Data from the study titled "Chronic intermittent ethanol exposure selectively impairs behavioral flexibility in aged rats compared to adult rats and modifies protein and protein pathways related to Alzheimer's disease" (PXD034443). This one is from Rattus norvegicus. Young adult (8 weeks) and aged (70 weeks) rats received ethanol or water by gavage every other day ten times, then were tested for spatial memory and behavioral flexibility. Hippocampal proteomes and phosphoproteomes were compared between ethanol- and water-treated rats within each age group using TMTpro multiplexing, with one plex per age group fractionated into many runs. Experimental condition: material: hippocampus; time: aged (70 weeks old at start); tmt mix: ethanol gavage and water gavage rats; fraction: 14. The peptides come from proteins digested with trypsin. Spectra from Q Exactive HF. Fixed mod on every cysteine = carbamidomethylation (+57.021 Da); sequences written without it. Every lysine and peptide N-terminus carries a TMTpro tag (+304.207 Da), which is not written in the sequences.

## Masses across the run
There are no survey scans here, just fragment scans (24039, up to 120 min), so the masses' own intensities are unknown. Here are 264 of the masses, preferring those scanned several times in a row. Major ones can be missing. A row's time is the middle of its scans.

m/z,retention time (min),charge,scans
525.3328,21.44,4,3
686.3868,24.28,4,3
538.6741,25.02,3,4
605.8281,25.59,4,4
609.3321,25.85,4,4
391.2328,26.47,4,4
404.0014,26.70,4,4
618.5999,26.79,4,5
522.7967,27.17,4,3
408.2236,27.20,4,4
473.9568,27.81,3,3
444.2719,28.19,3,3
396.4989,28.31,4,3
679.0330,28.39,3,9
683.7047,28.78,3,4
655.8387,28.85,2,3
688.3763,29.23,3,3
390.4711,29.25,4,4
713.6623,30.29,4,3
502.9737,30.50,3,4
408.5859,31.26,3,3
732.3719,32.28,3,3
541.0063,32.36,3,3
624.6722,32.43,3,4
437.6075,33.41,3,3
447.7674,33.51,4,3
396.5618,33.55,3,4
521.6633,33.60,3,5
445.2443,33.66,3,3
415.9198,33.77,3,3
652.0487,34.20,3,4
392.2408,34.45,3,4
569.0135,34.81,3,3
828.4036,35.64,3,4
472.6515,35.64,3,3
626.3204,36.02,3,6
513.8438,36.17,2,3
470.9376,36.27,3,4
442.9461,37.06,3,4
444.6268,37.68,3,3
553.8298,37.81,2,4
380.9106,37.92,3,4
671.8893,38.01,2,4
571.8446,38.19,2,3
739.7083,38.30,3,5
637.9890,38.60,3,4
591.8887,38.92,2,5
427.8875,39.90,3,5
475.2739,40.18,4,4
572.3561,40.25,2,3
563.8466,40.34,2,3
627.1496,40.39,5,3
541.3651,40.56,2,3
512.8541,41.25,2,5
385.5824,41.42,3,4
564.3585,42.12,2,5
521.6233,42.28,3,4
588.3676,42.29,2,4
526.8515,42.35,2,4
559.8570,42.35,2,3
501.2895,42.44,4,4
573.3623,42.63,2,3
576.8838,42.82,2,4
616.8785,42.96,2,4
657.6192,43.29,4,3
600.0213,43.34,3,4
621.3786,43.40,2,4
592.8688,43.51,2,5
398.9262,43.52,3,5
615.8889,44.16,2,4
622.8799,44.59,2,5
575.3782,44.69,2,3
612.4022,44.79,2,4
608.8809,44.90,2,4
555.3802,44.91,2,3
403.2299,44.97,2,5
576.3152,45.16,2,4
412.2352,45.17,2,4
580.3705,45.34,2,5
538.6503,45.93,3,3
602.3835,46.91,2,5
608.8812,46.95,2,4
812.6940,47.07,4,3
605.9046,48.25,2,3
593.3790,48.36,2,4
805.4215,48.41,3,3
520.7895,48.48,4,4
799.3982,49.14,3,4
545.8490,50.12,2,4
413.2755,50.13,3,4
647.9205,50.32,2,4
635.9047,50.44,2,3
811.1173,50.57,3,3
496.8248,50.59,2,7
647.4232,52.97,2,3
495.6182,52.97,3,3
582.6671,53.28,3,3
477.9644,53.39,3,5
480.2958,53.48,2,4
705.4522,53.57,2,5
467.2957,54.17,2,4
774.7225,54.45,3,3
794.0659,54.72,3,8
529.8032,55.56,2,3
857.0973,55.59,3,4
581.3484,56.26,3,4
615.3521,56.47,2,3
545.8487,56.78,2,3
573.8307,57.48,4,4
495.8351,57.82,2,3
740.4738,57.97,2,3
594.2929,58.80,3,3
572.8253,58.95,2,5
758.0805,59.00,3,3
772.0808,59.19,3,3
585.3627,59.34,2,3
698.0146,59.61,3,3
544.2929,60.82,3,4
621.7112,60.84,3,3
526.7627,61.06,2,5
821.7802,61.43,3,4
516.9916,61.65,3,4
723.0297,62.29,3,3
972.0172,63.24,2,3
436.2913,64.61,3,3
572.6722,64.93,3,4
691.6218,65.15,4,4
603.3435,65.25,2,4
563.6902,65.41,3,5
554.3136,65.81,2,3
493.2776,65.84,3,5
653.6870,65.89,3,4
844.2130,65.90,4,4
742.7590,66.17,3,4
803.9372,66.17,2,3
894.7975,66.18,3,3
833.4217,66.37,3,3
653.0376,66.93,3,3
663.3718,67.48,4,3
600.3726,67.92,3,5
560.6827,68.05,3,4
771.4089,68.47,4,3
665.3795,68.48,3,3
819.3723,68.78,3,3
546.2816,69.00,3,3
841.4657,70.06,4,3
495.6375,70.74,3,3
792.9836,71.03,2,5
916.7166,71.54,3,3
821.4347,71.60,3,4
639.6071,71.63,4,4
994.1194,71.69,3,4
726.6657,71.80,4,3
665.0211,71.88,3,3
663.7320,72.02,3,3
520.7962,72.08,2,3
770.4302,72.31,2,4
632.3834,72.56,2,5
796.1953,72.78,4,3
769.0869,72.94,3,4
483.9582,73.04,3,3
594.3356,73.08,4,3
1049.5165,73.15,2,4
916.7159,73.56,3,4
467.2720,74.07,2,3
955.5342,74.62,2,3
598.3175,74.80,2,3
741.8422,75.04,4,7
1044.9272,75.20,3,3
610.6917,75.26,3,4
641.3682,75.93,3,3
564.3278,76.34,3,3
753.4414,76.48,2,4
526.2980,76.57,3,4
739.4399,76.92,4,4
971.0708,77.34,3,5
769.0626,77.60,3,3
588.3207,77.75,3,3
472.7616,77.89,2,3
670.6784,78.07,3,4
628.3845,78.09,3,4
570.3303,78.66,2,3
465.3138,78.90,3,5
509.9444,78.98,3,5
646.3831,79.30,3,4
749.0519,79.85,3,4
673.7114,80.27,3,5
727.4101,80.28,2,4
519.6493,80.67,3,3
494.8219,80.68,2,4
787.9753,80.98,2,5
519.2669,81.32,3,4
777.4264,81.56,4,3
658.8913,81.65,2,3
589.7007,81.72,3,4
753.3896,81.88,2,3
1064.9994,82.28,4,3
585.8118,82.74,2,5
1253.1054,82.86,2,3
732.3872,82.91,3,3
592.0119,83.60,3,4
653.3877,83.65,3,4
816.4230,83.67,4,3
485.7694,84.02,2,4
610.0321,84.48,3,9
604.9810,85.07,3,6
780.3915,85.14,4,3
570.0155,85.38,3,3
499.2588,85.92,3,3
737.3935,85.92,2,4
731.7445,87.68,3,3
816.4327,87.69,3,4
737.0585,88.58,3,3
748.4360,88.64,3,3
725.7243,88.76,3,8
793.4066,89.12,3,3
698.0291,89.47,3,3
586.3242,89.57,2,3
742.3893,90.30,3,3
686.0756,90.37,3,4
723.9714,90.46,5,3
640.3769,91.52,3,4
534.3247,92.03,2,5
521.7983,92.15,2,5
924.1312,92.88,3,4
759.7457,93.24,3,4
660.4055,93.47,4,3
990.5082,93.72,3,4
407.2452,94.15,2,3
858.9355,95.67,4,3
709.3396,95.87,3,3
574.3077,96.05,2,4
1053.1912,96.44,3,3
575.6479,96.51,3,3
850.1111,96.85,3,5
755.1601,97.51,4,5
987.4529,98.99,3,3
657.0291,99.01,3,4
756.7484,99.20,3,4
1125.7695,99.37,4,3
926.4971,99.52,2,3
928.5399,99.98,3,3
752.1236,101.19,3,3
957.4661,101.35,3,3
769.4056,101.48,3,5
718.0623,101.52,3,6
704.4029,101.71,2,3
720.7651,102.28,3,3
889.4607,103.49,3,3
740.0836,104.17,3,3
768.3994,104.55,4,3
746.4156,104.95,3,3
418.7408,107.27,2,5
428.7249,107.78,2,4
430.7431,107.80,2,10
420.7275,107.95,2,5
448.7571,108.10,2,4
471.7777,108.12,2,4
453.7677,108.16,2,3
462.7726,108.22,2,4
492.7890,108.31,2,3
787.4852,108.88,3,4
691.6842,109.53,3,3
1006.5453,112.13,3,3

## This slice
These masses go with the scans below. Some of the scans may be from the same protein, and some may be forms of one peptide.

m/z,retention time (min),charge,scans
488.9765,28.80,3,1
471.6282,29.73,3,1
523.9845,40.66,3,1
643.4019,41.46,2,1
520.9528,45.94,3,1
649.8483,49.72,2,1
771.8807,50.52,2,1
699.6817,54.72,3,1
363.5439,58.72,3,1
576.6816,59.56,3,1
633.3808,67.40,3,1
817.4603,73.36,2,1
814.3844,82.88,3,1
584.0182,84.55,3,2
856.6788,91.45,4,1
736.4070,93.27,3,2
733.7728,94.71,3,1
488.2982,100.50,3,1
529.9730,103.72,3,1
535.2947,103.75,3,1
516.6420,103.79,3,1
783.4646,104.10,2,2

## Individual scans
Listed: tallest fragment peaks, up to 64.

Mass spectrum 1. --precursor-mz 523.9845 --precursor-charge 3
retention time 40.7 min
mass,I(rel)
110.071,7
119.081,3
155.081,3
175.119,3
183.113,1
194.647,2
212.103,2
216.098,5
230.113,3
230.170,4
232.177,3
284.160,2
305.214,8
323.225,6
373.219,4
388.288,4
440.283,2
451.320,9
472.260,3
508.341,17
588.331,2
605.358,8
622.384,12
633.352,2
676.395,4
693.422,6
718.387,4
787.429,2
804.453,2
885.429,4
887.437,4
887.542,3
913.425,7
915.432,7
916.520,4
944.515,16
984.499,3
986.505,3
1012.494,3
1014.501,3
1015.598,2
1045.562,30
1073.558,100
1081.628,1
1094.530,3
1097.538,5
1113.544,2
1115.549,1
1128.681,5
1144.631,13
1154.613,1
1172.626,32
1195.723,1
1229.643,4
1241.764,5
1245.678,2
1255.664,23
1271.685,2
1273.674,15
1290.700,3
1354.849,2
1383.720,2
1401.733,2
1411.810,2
Matched peaks: none made
Peptide: unassigned

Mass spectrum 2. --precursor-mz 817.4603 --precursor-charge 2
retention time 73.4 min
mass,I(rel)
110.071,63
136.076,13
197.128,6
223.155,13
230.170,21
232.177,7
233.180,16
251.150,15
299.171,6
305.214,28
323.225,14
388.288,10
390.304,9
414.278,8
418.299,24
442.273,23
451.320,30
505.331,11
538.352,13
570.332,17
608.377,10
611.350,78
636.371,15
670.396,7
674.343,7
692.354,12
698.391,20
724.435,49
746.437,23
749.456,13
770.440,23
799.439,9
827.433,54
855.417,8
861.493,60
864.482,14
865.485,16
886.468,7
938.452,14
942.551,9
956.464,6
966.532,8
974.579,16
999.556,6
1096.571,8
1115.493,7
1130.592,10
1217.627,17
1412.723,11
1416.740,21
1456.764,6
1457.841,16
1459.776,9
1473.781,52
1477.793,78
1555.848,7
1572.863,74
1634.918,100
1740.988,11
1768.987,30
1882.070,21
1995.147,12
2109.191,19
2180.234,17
Matched peaks:
ion	m/z
y1 +K	451.320
y2 +S	538.352
y4 +TM	770.440
b1 +L	418.299
b2 +S	505.331
b3 +M	636.371
b4 +I	749.456
b5 +N(deam)	864.482
b7 +TM	1096.571
a1	390.304
a3	608.377
tag ion	305.214
Peptide: LSMIN(deam)TMSK
Match probability: 0.90
From: Endophilin-A1 (Sh3gl2, O35179)

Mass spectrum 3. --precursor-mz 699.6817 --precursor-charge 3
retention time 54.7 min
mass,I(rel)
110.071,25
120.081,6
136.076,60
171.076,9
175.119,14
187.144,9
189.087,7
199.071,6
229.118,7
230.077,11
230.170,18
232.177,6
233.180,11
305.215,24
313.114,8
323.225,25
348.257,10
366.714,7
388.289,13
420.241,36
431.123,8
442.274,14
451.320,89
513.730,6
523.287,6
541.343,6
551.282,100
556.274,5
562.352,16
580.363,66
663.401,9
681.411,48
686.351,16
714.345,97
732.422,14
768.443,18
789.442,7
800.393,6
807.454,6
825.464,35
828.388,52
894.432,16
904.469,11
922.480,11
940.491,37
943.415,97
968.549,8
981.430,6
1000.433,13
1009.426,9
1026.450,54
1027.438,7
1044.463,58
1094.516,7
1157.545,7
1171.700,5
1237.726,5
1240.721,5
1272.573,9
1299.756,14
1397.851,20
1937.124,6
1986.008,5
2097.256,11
Matched peaks:
ion	m/z
y1 +K	451.320
y2 +E	580.363
y3 +T	681.411
y4 +S	768.443
y5 +G	825.464
y6 +N(deam)	940.491
b1 +D	420.241
b2 +M	551.282
b3 +Y	714.345
b4 +N	828.388
b5 +D	943.415
b6 +T	1044.463
b7 +L	1157.545
b8 +N(deam)	1272.573
y2-H2O	562.352
y3-H2O	663.401
y5-H2O	807.454
y6-H2O	922.480
b6-H2O	1026.450
b6-NH3	1027.438
a2	523.287
a3	686.351
a4	800.393
ST-H2O internal	171.076
ST internal	189.087
LN(deam) internal	229.118
ND internal	230.077
imm. Y	136.076
tag ion	305.215
Peptide: DMYNDTLN(deam)GSTEK
Match probability: 0.99
From: KH domain-containing RNA-binding protein QKI (Qki, F1LMH5)

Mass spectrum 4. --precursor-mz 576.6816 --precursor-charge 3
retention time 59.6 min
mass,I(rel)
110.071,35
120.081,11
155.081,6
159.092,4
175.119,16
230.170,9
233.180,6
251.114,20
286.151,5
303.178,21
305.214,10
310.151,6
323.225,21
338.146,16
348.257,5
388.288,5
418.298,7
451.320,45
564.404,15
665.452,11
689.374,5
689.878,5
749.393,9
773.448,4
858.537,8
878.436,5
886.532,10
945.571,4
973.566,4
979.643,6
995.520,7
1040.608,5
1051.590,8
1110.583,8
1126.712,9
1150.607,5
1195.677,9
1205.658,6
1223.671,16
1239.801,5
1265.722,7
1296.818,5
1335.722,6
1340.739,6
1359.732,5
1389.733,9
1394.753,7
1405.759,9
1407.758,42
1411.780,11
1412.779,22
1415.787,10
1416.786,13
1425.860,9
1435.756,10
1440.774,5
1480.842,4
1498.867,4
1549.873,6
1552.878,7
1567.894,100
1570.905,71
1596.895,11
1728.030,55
Matched peaks:
ion	m/z
y1 +R	175.119
y2 +Q	303.178
y6	749.393
y7 +E	878.436
b1 +L	418.298
b3 +KE	979.643
b4 +F	1126.712
b5 +L	1239.801
b6 +G	1296.818
b7 +E	1425.860
y2-NH3	286.151
p	1728.030
imm. F	120.081
tag ion	305.214
Peptide: LKEFLGEQR
Match probability: 0.90
From: Striated muscle-specific serine/threonine-protein kinase (Speg, Q63638)

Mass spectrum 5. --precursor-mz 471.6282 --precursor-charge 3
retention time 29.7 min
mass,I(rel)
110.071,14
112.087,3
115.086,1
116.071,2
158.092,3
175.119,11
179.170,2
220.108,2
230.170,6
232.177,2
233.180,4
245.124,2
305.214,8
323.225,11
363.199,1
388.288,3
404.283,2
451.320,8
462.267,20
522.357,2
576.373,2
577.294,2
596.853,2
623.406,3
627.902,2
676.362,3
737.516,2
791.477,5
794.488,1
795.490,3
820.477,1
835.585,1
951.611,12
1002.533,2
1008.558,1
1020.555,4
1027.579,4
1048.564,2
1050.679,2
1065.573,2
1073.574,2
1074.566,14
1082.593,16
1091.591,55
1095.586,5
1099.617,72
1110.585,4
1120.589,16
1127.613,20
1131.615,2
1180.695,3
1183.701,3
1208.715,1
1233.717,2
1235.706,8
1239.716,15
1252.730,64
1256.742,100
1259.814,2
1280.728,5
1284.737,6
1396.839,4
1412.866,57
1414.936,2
Matched peaks:
ion	m/z
y1 +R	175.119
y3 +TS	363.199
y4 +V	462.267
y5 +D	577.294
y6 +V	676.362
b1 +K	737.516
b3 +VD	951.611
b4 +V	1050.679
b5^2 +T	576.373
y1-NH3	158.092
y2-NH3	245.124
p	1412.866
imm. R-NH3	112.087
tag ion	305.214
Peptide: KVDVTSR
Match probability: 0.90
From: Endophilin-A1 (Sh3gl2, O35179)

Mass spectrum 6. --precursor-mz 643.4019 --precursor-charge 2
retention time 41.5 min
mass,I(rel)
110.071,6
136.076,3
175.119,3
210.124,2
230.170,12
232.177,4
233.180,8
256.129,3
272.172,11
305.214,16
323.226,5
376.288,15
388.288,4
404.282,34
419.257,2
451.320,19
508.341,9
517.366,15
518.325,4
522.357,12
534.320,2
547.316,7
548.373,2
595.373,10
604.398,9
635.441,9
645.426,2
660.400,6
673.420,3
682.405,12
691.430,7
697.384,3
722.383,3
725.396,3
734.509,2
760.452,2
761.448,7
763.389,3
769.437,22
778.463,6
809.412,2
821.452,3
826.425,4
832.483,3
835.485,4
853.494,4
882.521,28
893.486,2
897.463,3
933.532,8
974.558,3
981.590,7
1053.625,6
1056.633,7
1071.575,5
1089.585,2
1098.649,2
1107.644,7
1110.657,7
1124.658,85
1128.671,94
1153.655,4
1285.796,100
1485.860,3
Matched peaks:
ion	m/z
y1 +K	451.320
y2 +G	508.341
y3 +S	595.373
y4 +S	682.405
y5 +S	769.437
y6 +L	882.521
b1 +V	404.282
b2 +L	517.366
b3 +S	604.398
b4 +S	691.430
b5 +S	778.463
b6 +G	835.485
b4-H2O	673.420
b5-H2O	760.452
a1	376.288
p	1285.796
tag ion	305.214
Peptide: VLSSSGK
Match probability: 0.99
From: Striated muscle-specific serine/threonine-protein kinase (Speg, Q63638)

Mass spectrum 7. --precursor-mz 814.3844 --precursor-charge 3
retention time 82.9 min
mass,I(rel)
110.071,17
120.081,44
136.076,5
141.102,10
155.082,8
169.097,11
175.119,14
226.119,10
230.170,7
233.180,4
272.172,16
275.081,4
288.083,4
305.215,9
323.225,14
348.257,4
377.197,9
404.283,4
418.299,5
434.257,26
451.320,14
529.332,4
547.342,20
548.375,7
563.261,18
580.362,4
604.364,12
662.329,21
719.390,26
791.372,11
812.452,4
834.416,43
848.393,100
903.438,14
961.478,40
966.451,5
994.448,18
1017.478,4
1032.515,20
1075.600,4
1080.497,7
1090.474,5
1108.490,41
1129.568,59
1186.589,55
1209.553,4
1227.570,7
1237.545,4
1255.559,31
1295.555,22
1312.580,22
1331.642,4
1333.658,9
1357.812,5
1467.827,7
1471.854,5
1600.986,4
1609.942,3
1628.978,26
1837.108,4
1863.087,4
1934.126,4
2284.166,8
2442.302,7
Matched peaks:
ion	m/z
y1 +R	175.119
y3 +AM	377.197
y5 +GE	563.261
y6 +V	662.329
y7 +E	791.372
y8 +G	848.393
y9 +L	961.478
y10 +A	1032.515
y11 +P	1129.568
y12 +G	1186.589
y13 +F	1333.658
b1 +E	434.257
b2 +L	547.342
b3 +G	604.364
b4 +D	719.390
b5 +D	834.416
b6 +C	994.448
b7 +N	1108.490
b8 +F	1255.559
b9 +G	1312.580
b2-H2O	529.332
b7-H2O	1090.474
b8-H2O	1237.545
b9-NH3	1295.555
a6	966.451
a7	1080.497
a8	1227.570
PA-CO internal	141.102
GP internal	155.082
PA internal	169.097
GPA internal	226.119
CN internal	275.081
GDD internal	288.083
imm. F	120.081
tag ion	305.215
Peptide: ELGDDCNFGPALGEVGEAMR
Match probability: 0.99
From: Endophilin-A1 (Sh3gl2, O35179)

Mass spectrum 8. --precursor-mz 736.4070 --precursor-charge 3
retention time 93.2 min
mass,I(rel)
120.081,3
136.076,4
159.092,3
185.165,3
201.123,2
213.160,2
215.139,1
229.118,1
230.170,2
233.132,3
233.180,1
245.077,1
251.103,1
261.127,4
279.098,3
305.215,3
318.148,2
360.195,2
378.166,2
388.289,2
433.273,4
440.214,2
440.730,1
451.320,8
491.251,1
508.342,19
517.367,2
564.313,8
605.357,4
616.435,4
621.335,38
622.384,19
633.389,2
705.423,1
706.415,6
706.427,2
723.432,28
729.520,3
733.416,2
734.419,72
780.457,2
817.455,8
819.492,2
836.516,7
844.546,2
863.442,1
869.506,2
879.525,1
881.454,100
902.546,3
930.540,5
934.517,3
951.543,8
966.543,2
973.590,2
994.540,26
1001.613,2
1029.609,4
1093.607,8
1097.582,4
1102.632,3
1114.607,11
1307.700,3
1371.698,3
Matched peaks:
ion	m/z
y1 +K	451.320
y2 +G	508.342
y3 +N	622.384
y4 +T	723.432
y5 +I	836.516
y6 +D	951.543
y7 +Y	1114.607
b2 +GA	433.273
b3 +M	564.313
b4 +G	621.335
b5 +I	734.419
b6 +M(ox)	881.454
b7 +L	994.540
b8 +V	1093.607
b10 +YD	1371.698
y3-NH3	605.357
y4-H2O	705.423
y5-NH3	819.492
y6-NH3	934.517
y7-NH3	1097.582
b6-CH4SO	817.455
b6-H2O	863.442
b7-CH4SO	930.540
b8-CH4SO	1029.609
b10-CH4SO	1307.700
a5	706.427
a7	966.543
LV-CO internal	185.165
DI-CO internal	201.123
LV internal	213.160
IT internal	215.139
DI internal	229.118
IM(ox)-CO internal	233.132
YD-CO internal	251.103
IM(ox) internal	261.127
YD internal	279.098
GIM(ox) internal	318.148
M(ox)LV internal	360.195
VYD internal	378.166
LVYD internal	491.251
imm. Y	136.076
tag ion	305.215
Peptide: GAMGIM(ox)LVYDITNGK
Match probability: 0.99
From: small monomeric GTPase (Rab10, M0R717)

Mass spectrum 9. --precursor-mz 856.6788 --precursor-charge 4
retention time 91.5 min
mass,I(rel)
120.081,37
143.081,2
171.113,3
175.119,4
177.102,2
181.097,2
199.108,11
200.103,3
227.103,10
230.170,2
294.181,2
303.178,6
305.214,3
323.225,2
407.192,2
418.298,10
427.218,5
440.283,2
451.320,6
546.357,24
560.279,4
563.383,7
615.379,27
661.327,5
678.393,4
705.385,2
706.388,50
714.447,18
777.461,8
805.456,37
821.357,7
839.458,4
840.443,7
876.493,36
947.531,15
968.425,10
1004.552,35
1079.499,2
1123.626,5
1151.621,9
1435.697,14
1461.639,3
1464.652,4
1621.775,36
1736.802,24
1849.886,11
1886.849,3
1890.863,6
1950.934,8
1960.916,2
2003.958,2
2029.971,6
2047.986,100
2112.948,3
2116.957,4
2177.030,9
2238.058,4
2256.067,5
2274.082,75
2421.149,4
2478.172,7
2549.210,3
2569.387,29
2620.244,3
Matched peaks: none made
Peptide: none found

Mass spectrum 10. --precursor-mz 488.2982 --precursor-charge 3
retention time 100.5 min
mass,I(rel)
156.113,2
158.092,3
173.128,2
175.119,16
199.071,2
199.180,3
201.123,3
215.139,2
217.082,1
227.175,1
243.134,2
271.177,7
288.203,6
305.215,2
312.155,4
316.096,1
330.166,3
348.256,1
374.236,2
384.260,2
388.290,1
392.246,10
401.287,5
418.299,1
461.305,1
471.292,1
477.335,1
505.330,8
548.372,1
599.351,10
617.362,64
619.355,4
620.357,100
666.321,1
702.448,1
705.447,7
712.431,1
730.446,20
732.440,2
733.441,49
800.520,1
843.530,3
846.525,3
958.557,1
Matched peaks:
ion	m/z
y1 +R	175.119
y2 +L	288.203
y3 +L	401.287
y5 +ES	617.362
y6 +I	730.446
y7 +L	843.530
y8 +D	958.557
b1 +S	392.246
b2 +L	505.330
b3 +D	620.357
b4 +L	733.441
b5 +I	846.525
y1-NH3	158.092
y2-NH3	271.177
y3-NH3	384.260
y4-NH3	471.292
y5-H2O	599.351
y6-H2O	712.431
a2	477.335
a4	705.447
SL-CO internal	173.128
ES-H2O internal	199.071
LI-CO internal	199.180
SL internal	201.123
IE-CO internal	215.139
ES internal	217.082
LI internal	227.175
IE internal	243.134
IES-H2O internal	312.155
IES internal	330.166
tag ion	305.215
Peptide: SLDLIESLLR
Match probability: 0.99
From: CCR4-NOT transcription complex, subunit 1 (Cnot1, G3V7M0)

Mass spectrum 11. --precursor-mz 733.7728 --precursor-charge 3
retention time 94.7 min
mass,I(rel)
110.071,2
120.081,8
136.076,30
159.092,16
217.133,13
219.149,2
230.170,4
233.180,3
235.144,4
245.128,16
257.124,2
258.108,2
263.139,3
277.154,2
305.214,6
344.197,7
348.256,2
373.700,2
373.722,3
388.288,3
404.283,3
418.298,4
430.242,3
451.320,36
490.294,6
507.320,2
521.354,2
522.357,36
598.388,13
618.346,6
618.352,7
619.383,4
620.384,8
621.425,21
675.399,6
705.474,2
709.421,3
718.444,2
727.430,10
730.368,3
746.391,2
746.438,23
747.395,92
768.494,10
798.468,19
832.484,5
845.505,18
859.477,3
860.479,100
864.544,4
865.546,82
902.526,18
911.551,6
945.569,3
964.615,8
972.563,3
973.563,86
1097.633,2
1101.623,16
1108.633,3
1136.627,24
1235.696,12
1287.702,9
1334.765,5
Matched peaks:
ion	m/z
y1 +K	451.320
y2 +A	522.357
y3 +V	621.425
y4 +F	768.494
y5 +P	865.546
y6 +V	964.615
b2 +GQ	490.294
b3 +Q	618.352
b4 +E	747.395
b5 +L	860.479
b6 +L	973.563
b7 +Y	1136.627
b8 +V	1235.696
b9 +V	1334.765
y10-NH3^2	718.444
b4-NH3	730.368
a5	832.484
a6	945.569
a7	1108.633
PF-CO internal	217.133
YV-CO internal	235.144
PF internal	245.128
QQ internal	257.124
QE internal	258.108
YV internal	263.139
LY internal	277.154
VPF internal	344.197
imm. F	120.081
imm. Y	136.076
tag ion	305.214
Peptide: GQQELLYVVPFVAK
Match probability: 0.99
From: CCR4-NOT transcription complex, subunit 1 (Cnot1, G3V7M0)

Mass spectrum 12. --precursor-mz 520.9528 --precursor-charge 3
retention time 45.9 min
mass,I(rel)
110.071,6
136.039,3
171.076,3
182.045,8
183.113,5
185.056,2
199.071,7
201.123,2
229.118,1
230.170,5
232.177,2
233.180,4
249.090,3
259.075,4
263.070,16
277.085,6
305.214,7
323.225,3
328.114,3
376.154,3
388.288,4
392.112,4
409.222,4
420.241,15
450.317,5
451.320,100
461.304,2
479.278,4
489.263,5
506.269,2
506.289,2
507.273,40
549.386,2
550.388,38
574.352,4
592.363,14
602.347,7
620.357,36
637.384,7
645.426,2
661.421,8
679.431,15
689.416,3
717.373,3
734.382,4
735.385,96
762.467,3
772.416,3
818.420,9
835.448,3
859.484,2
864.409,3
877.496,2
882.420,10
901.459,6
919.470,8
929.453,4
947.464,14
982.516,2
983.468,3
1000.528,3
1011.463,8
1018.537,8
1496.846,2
Matched peaks:
ion	m/z
y1 +K	451.320
y2 +V	550.388
y3 +E	679.431
b1 +D	420.241
b2 +S	507.273
b3 +L	620.357
b4 +D	735.385
b5 +M(ox)	882.420
b6 +E	1011.463
y3-H2O	661.421
y4-CH4SO	762.467
y5-CH4SO	877.496
b2-H2O	489.263
b3-H2O	602.347
b4-H2O	717.373
b5-CH4SO	818.420
b5-H2O	864.409
b6-CH4SO	947.464
a2	479.278
a3	592.363
a6	983.468
SL-H2O internal	183.113
SL internal	201.123
LD internal	229.118
M(ox)E-CO internal	249.090
M(ox)E-H2O internal	259.075
DM(ox) internal	263.070
M(ox)E internal	277.085
LDM(ox) internal	376.154
DM(ox)E internal	392.112
tag ion	305.214
Peptide: DSLDM(ox)EVK
Match probability: 0.99
From: Endophilin-A1 (Sh3gl2, O35179)

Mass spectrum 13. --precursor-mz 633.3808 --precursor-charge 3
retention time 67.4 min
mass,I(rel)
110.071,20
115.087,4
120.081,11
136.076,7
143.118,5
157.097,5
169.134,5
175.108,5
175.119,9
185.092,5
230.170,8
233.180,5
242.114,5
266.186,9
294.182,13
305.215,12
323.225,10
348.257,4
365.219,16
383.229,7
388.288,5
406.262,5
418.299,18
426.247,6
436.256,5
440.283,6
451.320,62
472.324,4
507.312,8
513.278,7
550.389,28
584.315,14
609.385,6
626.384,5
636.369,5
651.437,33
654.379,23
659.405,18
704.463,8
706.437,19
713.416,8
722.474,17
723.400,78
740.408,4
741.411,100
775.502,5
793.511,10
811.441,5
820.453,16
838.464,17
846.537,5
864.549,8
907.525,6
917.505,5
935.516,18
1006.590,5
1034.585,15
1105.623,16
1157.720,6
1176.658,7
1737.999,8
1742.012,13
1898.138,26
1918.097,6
Matched peaks:
ion	m/z
y1 +K	451.320
y2 +V	550.389
y3 +T	651.437
y4 +A	722.474
y5 +A	793.511
y6 +A	864.549
y9 +PPV	1157.720
b1 +T	406.262
b2 +T	507.312
b3 +F	654.379
b4 +S	741.411
b5 +P	838.464
b6 +P	935.516
b7 +V	1034.585
b8 +A	1105.623
b9 +A	1176.658
y4-H2O	704.463
y5-H2O	775.502
y6-H2O	846.537
b3-H2O	636.369
b4-H2O	723.400
b5-H2O	820.453
b6-H2O	917.505
a3	626.384
a4	713.416
a6	907.525
a7	1006.590
SP-CO internal	157.097
SP internal	185.092
PPV internal	294.182
PPVA internal	365.219
PPVAA internal	436.256
imm. F	120.081
tag ion	305.215
Peptide: TTFSPPVAAATVK
Match probability: 0.99
From: RAP1 GTPase activating protein 2 (Rap1gap2, A0A8I6AMZ1)

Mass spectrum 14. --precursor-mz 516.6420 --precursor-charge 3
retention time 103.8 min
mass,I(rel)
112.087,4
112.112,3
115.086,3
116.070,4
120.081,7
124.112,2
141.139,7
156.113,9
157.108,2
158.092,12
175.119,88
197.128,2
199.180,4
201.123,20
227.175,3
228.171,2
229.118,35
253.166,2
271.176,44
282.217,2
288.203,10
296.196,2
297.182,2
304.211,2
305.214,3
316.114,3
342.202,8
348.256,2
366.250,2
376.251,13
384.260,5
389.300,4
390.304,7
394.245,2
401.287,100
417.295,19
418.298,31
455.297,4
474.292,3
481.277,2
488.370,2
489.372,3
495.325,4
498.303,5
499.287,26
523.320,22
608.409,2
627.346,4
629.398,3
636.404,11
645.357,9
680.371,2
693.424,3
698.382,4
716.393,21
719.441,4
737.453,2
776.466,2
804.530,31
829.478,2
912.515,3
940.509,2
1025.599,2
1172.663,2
Matched peaks:
ion	m/z
y1 +R	175.119
y2 +L	288.203
y3 +I	401.287
y5 +ED	645.357
y6 +A	716.393
y7 +L	829.478
y8 +T(-h2o)	912.515
y9 +L	1025.599
y10 +F	1172.663
b1 +A	376.251
b2 +F	523.320
b3 +L	636.404
b4 +T(-h2o)	719.441
y1-H2O	157.108
y1-NH3	158.092
y2-NH3	271.176
y3-NH3	384.260
y4-H2O	498.303
y4-NH3	499.287
y5-H2O	627.346
y6-H2O	698.382
a1	348.256
a2	495.325
a3	608.409
LT(-h2o) internal	197.128
IL-CO internal	199.180
DI-CO internal	201.123
IL internal	227.175
DI internal	229.118
AED internal	316.114
DIL internal	342.202
imm. R-NH3	112.087
imm. F	120.081
tag ion	305.214
Peptide: AFLT(-h2o)LAEDILR
Match probability: 0.70
Next best: AFLTLAED(-h2o)ILR [0.15]
Localization is not certain.
From: small monomeric GTPase (Rab10, M0R717)

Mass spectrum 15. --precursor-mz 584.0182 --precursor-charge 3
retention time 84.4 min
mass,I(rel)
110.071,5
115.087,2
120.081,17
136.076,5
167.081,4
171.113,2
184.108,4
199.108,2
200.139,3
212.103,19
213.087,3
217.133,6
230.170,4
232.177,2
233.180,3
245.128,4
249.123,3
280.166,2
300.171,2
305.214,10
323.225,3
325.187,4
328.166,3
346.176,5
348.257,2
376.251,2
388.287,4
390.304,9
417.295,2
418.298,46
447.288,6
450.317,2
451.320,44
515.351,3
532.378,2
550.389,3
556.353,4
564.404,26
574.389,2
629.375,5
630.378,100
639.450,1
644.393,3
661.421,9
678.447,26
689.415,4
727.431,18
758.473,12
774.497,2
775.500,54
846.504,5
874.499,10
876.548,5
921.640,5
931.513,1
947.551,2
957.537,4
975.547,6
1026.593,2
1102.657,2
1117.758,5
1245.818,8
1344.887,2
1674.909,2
Matched peaks:
ion	m/z
y1 +K	451.320
y2 +L	564.404
y3 +N	678.447
y4 +P	775.500
y5 +T	876.548
b1 +L	418.298
b2 +P	515.351
b3 +D	630.378
b4 +P	727.431
b5 +F	874.499
b6 +T	975.547
y3-NH3	661.421
y4-NH3	758.473
y7-H2O	1102.657
b6-H2O	957.537
a1	390.304
a5	846.504
a6	947.551
TP-CO internal	171.113
PN-CO internal	184.108
TP internal	199.108
PN internal	212.103
PD internal	213.087
PF-CO internal	217.133
PF internal	245.128
FT internal	249.123
PNL internal	325.187
PFT-H2O internal	328.166
PFT internal	346.176
imm. F	120.081
tag ion	305.214
Peptide: LPDPFTPNLK
Match probability: 0.99
From: CCR4-NOT transcription complex, subunit 1 (Cnot1, G3V7M0)

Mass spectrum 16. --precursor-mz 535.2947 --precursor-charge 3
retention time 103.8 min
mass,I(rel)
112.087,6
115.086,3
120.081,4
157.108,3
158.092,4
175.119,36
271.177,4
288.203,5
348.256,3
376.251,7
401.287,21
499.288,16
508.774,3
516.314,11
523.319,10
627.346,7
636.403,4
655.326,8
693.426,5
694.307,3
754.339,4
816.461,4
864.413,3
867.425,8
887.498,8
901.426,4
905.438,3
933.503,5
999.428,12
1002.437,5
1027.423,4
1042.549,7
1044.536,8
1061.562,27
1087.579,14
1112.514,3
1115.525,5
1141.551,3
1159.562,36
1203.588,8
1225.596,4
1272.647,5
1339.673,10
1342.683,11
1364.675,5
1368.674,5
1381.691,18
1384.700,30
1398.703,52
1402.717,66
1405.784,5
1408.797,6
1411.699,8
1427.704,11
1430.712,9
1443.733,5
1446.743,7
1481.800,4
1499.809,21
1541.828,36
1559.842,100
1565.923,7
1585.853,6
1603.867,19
Matched peaks:
ion	m/z
y1 +R	175.119
y2 +L	288.203
y3 +I	401.287
y4 +D	516.314
y6 +AE(ca)	754.339
y7 +L	867.425
b1 +A	376.251
b2 +F	523.319
b3 +L	636.403
b8	1203.588
y1-H2O	157.108
y1-NH3	158.092
y2-NH3	271.177
y4-NH3	499.288
a1	348.256
p	1603.867
imm. R-NH3	112.087
imm. F	120.081
Peptide: AFLTLAEDILR + a calcium ion in place of two protons (+37.947 Da) (site open)
Match probability: 0.90
From: small monomeric GTPase (Rab10, M0R717)

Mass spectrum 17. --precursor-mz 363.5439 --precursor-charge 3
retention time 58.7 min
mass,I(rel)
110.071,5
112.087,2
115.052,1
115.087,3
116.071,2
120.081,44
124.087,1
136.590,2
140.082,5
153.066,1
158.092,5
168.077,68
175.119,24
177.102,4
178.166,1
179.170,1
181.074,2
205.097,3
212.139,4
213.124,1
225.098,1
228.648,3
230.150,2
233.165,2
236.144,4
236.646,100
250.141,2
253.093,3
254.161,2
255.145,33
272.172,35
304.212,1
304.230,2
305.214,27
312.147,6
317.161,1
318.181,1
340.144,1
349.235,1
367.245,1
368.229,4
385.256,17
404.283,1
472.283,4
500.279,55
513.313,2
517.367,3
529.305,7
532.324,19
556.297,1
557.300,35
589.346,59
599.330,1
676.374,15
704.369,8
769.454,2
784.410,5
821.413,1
Matched peaks: none made
Peptide: unknown

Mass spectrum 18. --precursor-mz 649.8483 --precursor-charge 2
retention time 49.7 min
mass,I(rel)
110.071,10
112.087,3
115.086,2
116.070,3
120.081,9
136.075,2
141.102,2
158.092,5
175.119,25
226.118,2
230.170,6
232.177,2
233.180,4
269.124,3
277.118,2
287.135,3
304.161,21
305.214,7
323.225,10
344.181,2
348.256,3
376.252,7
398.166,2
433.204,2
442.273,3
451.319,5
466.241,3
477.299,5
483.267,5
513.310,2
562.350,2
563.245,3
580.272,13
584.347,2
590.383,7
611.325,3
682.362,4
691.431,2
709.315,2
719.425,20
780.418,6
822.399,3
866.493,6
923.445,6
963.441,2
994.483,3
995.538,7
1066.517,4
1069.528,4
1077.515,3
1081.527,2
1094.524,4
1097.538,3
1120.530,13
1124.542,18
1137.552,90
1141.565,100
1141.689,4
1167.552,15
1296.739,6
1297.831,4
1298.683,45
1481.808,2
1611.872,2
Matched peaks:
ion	m/z
y1 +R	175.119
y2 +E	304.161
y3 +E	433.204
y4 +F	580.272
y5 +E	709.315
y6 +L	822.399
y7 +T	923.445
b1 +A	376.252
b2 +T	477.299
b3 +L	590.383
b4 +E	719.425
b5 +F	866.493
b6 +E	995.538
y1-NH3	158.092
y2-NH3	287.135
y4-NH3	563.245
a1	348.256
a4	691.431
p	1298.683
TLE internal	344.181
imm. R-NH3	112.087
imm. F	120.081
tag ion	305.214
Peptide: ATLEFEER
Match probability: 0.99
From: protein-serine/threonine phosphatase (Ssh2, A0ABK0L091)

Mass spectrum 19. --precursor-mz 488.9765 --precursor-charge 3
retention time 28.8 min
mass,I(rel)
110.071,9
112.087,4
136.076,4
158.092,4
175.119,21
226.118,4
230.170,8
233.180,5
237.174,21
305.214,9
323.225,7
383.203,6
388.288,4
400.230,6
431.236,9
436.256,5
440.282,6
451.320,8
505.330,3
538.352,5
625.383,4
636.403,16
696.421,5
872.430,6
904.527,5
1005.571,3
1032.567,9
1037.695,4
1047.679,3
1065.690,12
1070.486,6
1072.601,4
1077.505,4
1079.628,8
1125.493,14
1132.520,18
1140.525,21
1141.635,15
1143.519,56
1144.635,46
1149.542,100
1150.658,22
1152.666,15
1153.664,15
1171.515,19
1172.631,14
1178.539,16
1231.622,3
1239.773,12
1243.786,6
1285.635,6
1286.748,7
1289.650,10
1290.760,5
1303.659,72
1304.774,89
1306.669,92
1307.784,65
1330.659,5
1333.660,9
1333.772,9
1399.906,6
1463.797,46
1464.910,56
Matched peaks:
ion	m/z
y1 +R	175.119
y3 +PQ	400.230
b2 +SI	505.330
b4 +QK	1065.690
y1-NH3	158.092
y3-NH3	383.203
b4-H2O	1047.679
a4	1037.695
p	1464.910
imm. R-NH3	112.087
tag ion	305.214
Peptide: SIQKPQR
Match probability: 0.90
From: Inactive tyrosine-protein kinase PEAK1 (Peak1, D4A563)

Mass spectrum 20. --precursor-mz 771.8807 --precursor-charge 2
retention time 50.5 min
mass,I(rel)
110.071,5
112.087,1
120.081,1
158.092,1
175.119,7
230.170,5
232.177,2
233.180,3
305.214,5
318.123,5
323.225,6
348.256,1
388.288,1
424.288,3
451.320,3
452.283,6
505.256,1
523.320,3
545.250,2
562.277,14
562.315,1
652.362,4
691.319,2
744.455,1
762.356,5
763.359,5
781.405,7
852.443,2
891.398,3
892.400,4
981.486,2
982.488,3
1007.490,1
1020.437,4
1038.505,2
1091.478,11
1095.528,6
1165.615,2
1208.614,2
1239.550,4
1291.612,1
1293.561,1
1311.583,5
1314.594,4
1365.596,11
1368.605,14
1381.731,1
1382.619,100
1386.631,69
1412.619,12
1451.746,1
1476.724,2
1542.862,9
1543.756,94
Matched peaks:
ion	m/z
y1 +R	175.119
y4 +GLC	505.256
y5 +G	562.277
y6 +E	691.319
y7 +A	762.356
y8 +E	891.398
y9 +E	1020.437
y10 +A	1091.478
b1 +F	452.283
b2 +A	523.320
b3 +E	652.362
b4 +E	781.405
b5 +A	852.443
b6 +E	981.486
b7 +G	1038.505
b8 +G	1095.528
b9 +L	1208.614
y1-NH3	158.092
y2-NH3	318.123
y5-NH3	545.250
a1	424.288
imm. R-NH3	112.087
imm. F	120.081
tag ion	305.214
Peptide: FAEEAEGGLCR
Match probability: 0.99
From: Striated muscle-specific serine/threonine-protein kinase (Speg, Q63638)

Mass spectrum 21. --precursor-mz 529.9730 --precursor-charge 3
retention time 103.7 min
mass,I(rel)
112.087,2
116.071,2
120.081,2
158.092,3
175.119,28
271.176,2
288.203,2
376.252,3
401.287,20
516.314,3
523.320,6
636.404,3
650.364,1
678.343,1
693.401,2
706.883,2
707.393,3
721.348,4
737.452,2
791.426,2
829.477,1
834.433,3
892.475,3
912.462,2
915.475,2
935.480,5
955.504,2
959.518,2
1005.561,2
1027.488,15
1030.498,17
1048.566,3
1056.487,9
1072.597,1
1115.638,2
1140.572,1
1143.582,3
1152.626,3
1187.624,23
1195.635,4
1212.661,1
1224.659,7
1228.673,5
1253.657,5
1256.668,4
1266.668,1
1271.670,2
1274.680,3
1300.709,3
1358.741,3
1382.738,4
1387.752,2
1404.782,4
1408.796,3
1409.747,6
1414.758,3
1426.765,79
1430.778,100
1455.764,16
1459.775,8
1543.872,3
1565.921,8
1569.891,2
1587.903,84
Compared with scan 16, the neutral mass is about 15.97 Da lighter. Shared peaks include that scan's b1, b2, b3, y1, y2, y3 and y4. Moved by the same mass: that scan's b8 to 1187.624.
Matched peaks:
ion	m/z
y1 +R	175.119
y2 +L	288.203
y3 +I	401.287
y4 +D	516.314
y10	1212.661
b1 +A	376.252
b2 +F	523.320
b3 +L	636.404
b4 +T	737.452
b7 +LAE(na)	1072.597
b8 +D	1187.624
b9 +I	1300.709
y1-NH3	158.092
y2-NH3	271.176
y6-NH3	721.348
y7-NH3	834.433
y8-NH3	935.480
y9-NH3	1048.566
y10-NH3	1195.635
p	1587.903
imm. R-NH3	112.087
imm. F	120.081
Peptide: AFLTLAEDILR with a sodium ion in place of a proton (+21.982 Da) (unlocalised)
Match probability: 0.90
From: small monomeric GTPase (Rab10, M0R717)

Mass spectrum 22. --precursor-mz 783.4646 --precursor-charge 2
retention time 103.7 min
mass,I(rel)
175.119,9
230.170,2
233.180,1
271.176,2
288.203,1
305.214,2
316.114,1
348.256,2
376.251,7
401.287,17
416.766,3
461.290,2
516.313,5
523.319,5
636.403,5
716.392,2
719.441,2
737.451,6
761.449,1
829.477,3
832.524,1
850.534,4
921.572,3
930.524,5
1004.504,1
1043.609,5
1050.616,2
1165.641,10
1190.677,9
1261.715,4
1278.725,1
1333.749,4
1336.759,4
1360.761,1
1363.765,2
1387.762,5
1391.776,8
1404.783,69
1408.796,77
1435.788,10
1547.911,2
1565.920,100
Relative to scan 21, the neutral mass is about 21.98 Da lighter. Recurring here: scan 21's b1, b2, b3, b4, y1, y2, y3 and y4. Moved by the same mass: scan 21's b7 to 1050.616, b8 to 1165.641, b9 to 1278.725, y10 to 1190.677.
Matched peaks:
ion	m/z
y1 +R	175.119
y2 +L	288.203
y3 +I	401.287
y4 +D	516.313
y6 +AE	716.392
y7 +L	829.477
y8 +T	930.524
y9 +L	1043.609
y10 +F	1190.677
b1 +A	376.251
b2 +F	523.319
b3 +L	636.403
b4 +T	737.451
b5 +L	850.534
b6 +A	921.572
b7 +E	1050.616
b8 +D	1165.641
b9 +I	1278.725
y2-NH3	271.176
b4-H2O	719.441
b5-H2O	832.524
a1	348.256
p	1565.920
AED internal	316.114
tag ion	305.214
Peptide: AFLTLAEDILR
Match probability: 0.99
From: small monomeric GTPase (Rab10, M0R717)

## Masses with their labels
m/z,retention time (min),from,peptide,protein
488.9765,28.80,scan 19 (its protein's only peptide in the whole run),SIQKPQR,Peak1 (rests on one peptide)
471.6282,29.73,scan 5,KVDVTSR,Sh3gl2
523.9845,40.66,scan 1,no label,-
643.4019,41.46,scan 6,VLSSSGK,Speg
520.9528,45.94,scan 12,DSLDM(ox)EVK,Sh3gl2
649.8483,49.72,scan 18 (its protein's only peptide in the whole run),ATLEFEER,Ssh2 (rests on one peptide)
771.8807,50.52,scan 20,FAEEAEGGLCR,Speg
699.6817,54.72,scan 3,DMYNDTLN(deam)GSTEK,Qki
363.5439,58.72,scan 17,no label,-
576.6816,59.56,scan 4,LKEFLGEQR,Speg
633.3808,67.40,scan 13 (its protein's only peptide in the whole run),TTFSPPVAAATVK,Rap1gap2 (rests on one peptide)
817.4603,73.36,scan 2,LSMIN(deam)TMSK,Sh3gl2
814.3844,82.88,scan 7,ELGDDCNFGPALGEVGEAMR,Sh3gl2
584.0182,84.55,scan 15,LPDPFTPNLK,Cnot1
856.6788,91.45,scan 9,no label,-
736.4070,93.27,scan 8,GAMGIM(ox)LVYDITNGK,Rab10
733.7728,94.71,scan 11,GQQELLYVVPFVAK,Cnot1
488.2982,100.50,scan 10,SLDLIESLLR,Cnot1
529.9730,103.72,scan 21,"AFLTLAEDILR and a sodium ion in place of a proton (+21.982 Da), position not fixed by the fragments",Rab10
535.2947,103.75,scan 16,"AFLTLAEDILR and a calcium ion in place of two protons (+37.947 Da), position not fixed by the fragments",Rab10
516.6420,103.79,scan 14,AFLT(-h2o)LAEDILR (site uncertain),Rab10
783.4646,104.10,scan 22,AFLTLAEDILR,Rab10

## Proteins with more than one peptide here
- Scans 2, 5, 7 and 12: 4 peptides of Endophilin-A1 (Sh3gl2, O35179). These scans cover residues 39-45, 68-76, 103-122 and 129-136 of its 352 residues.
- Scans 4, 6 and 20: 3 peptides of Striated muscle-specific serine/threonine-protein kinase (Speg, Q63638). These scans cover residues 921-931, 1364-1370 and 3230-3238 of its 3259 residues.
- Scans 8, 14, 16, 21 and 22: 2 peptides of small monomeric GTPase (Rab10, M0R717). These scans cover residues 81-95 and 162-172 of its 200 residues.
- Scans 10, 11 and 15: 3 peptides of CCR4-NOT transcription complex, subunit 1 (Cnot1, G3V7M0). These scans cover residues 450-459, 1228-1241 and 2142-2151 of its 2376 residues.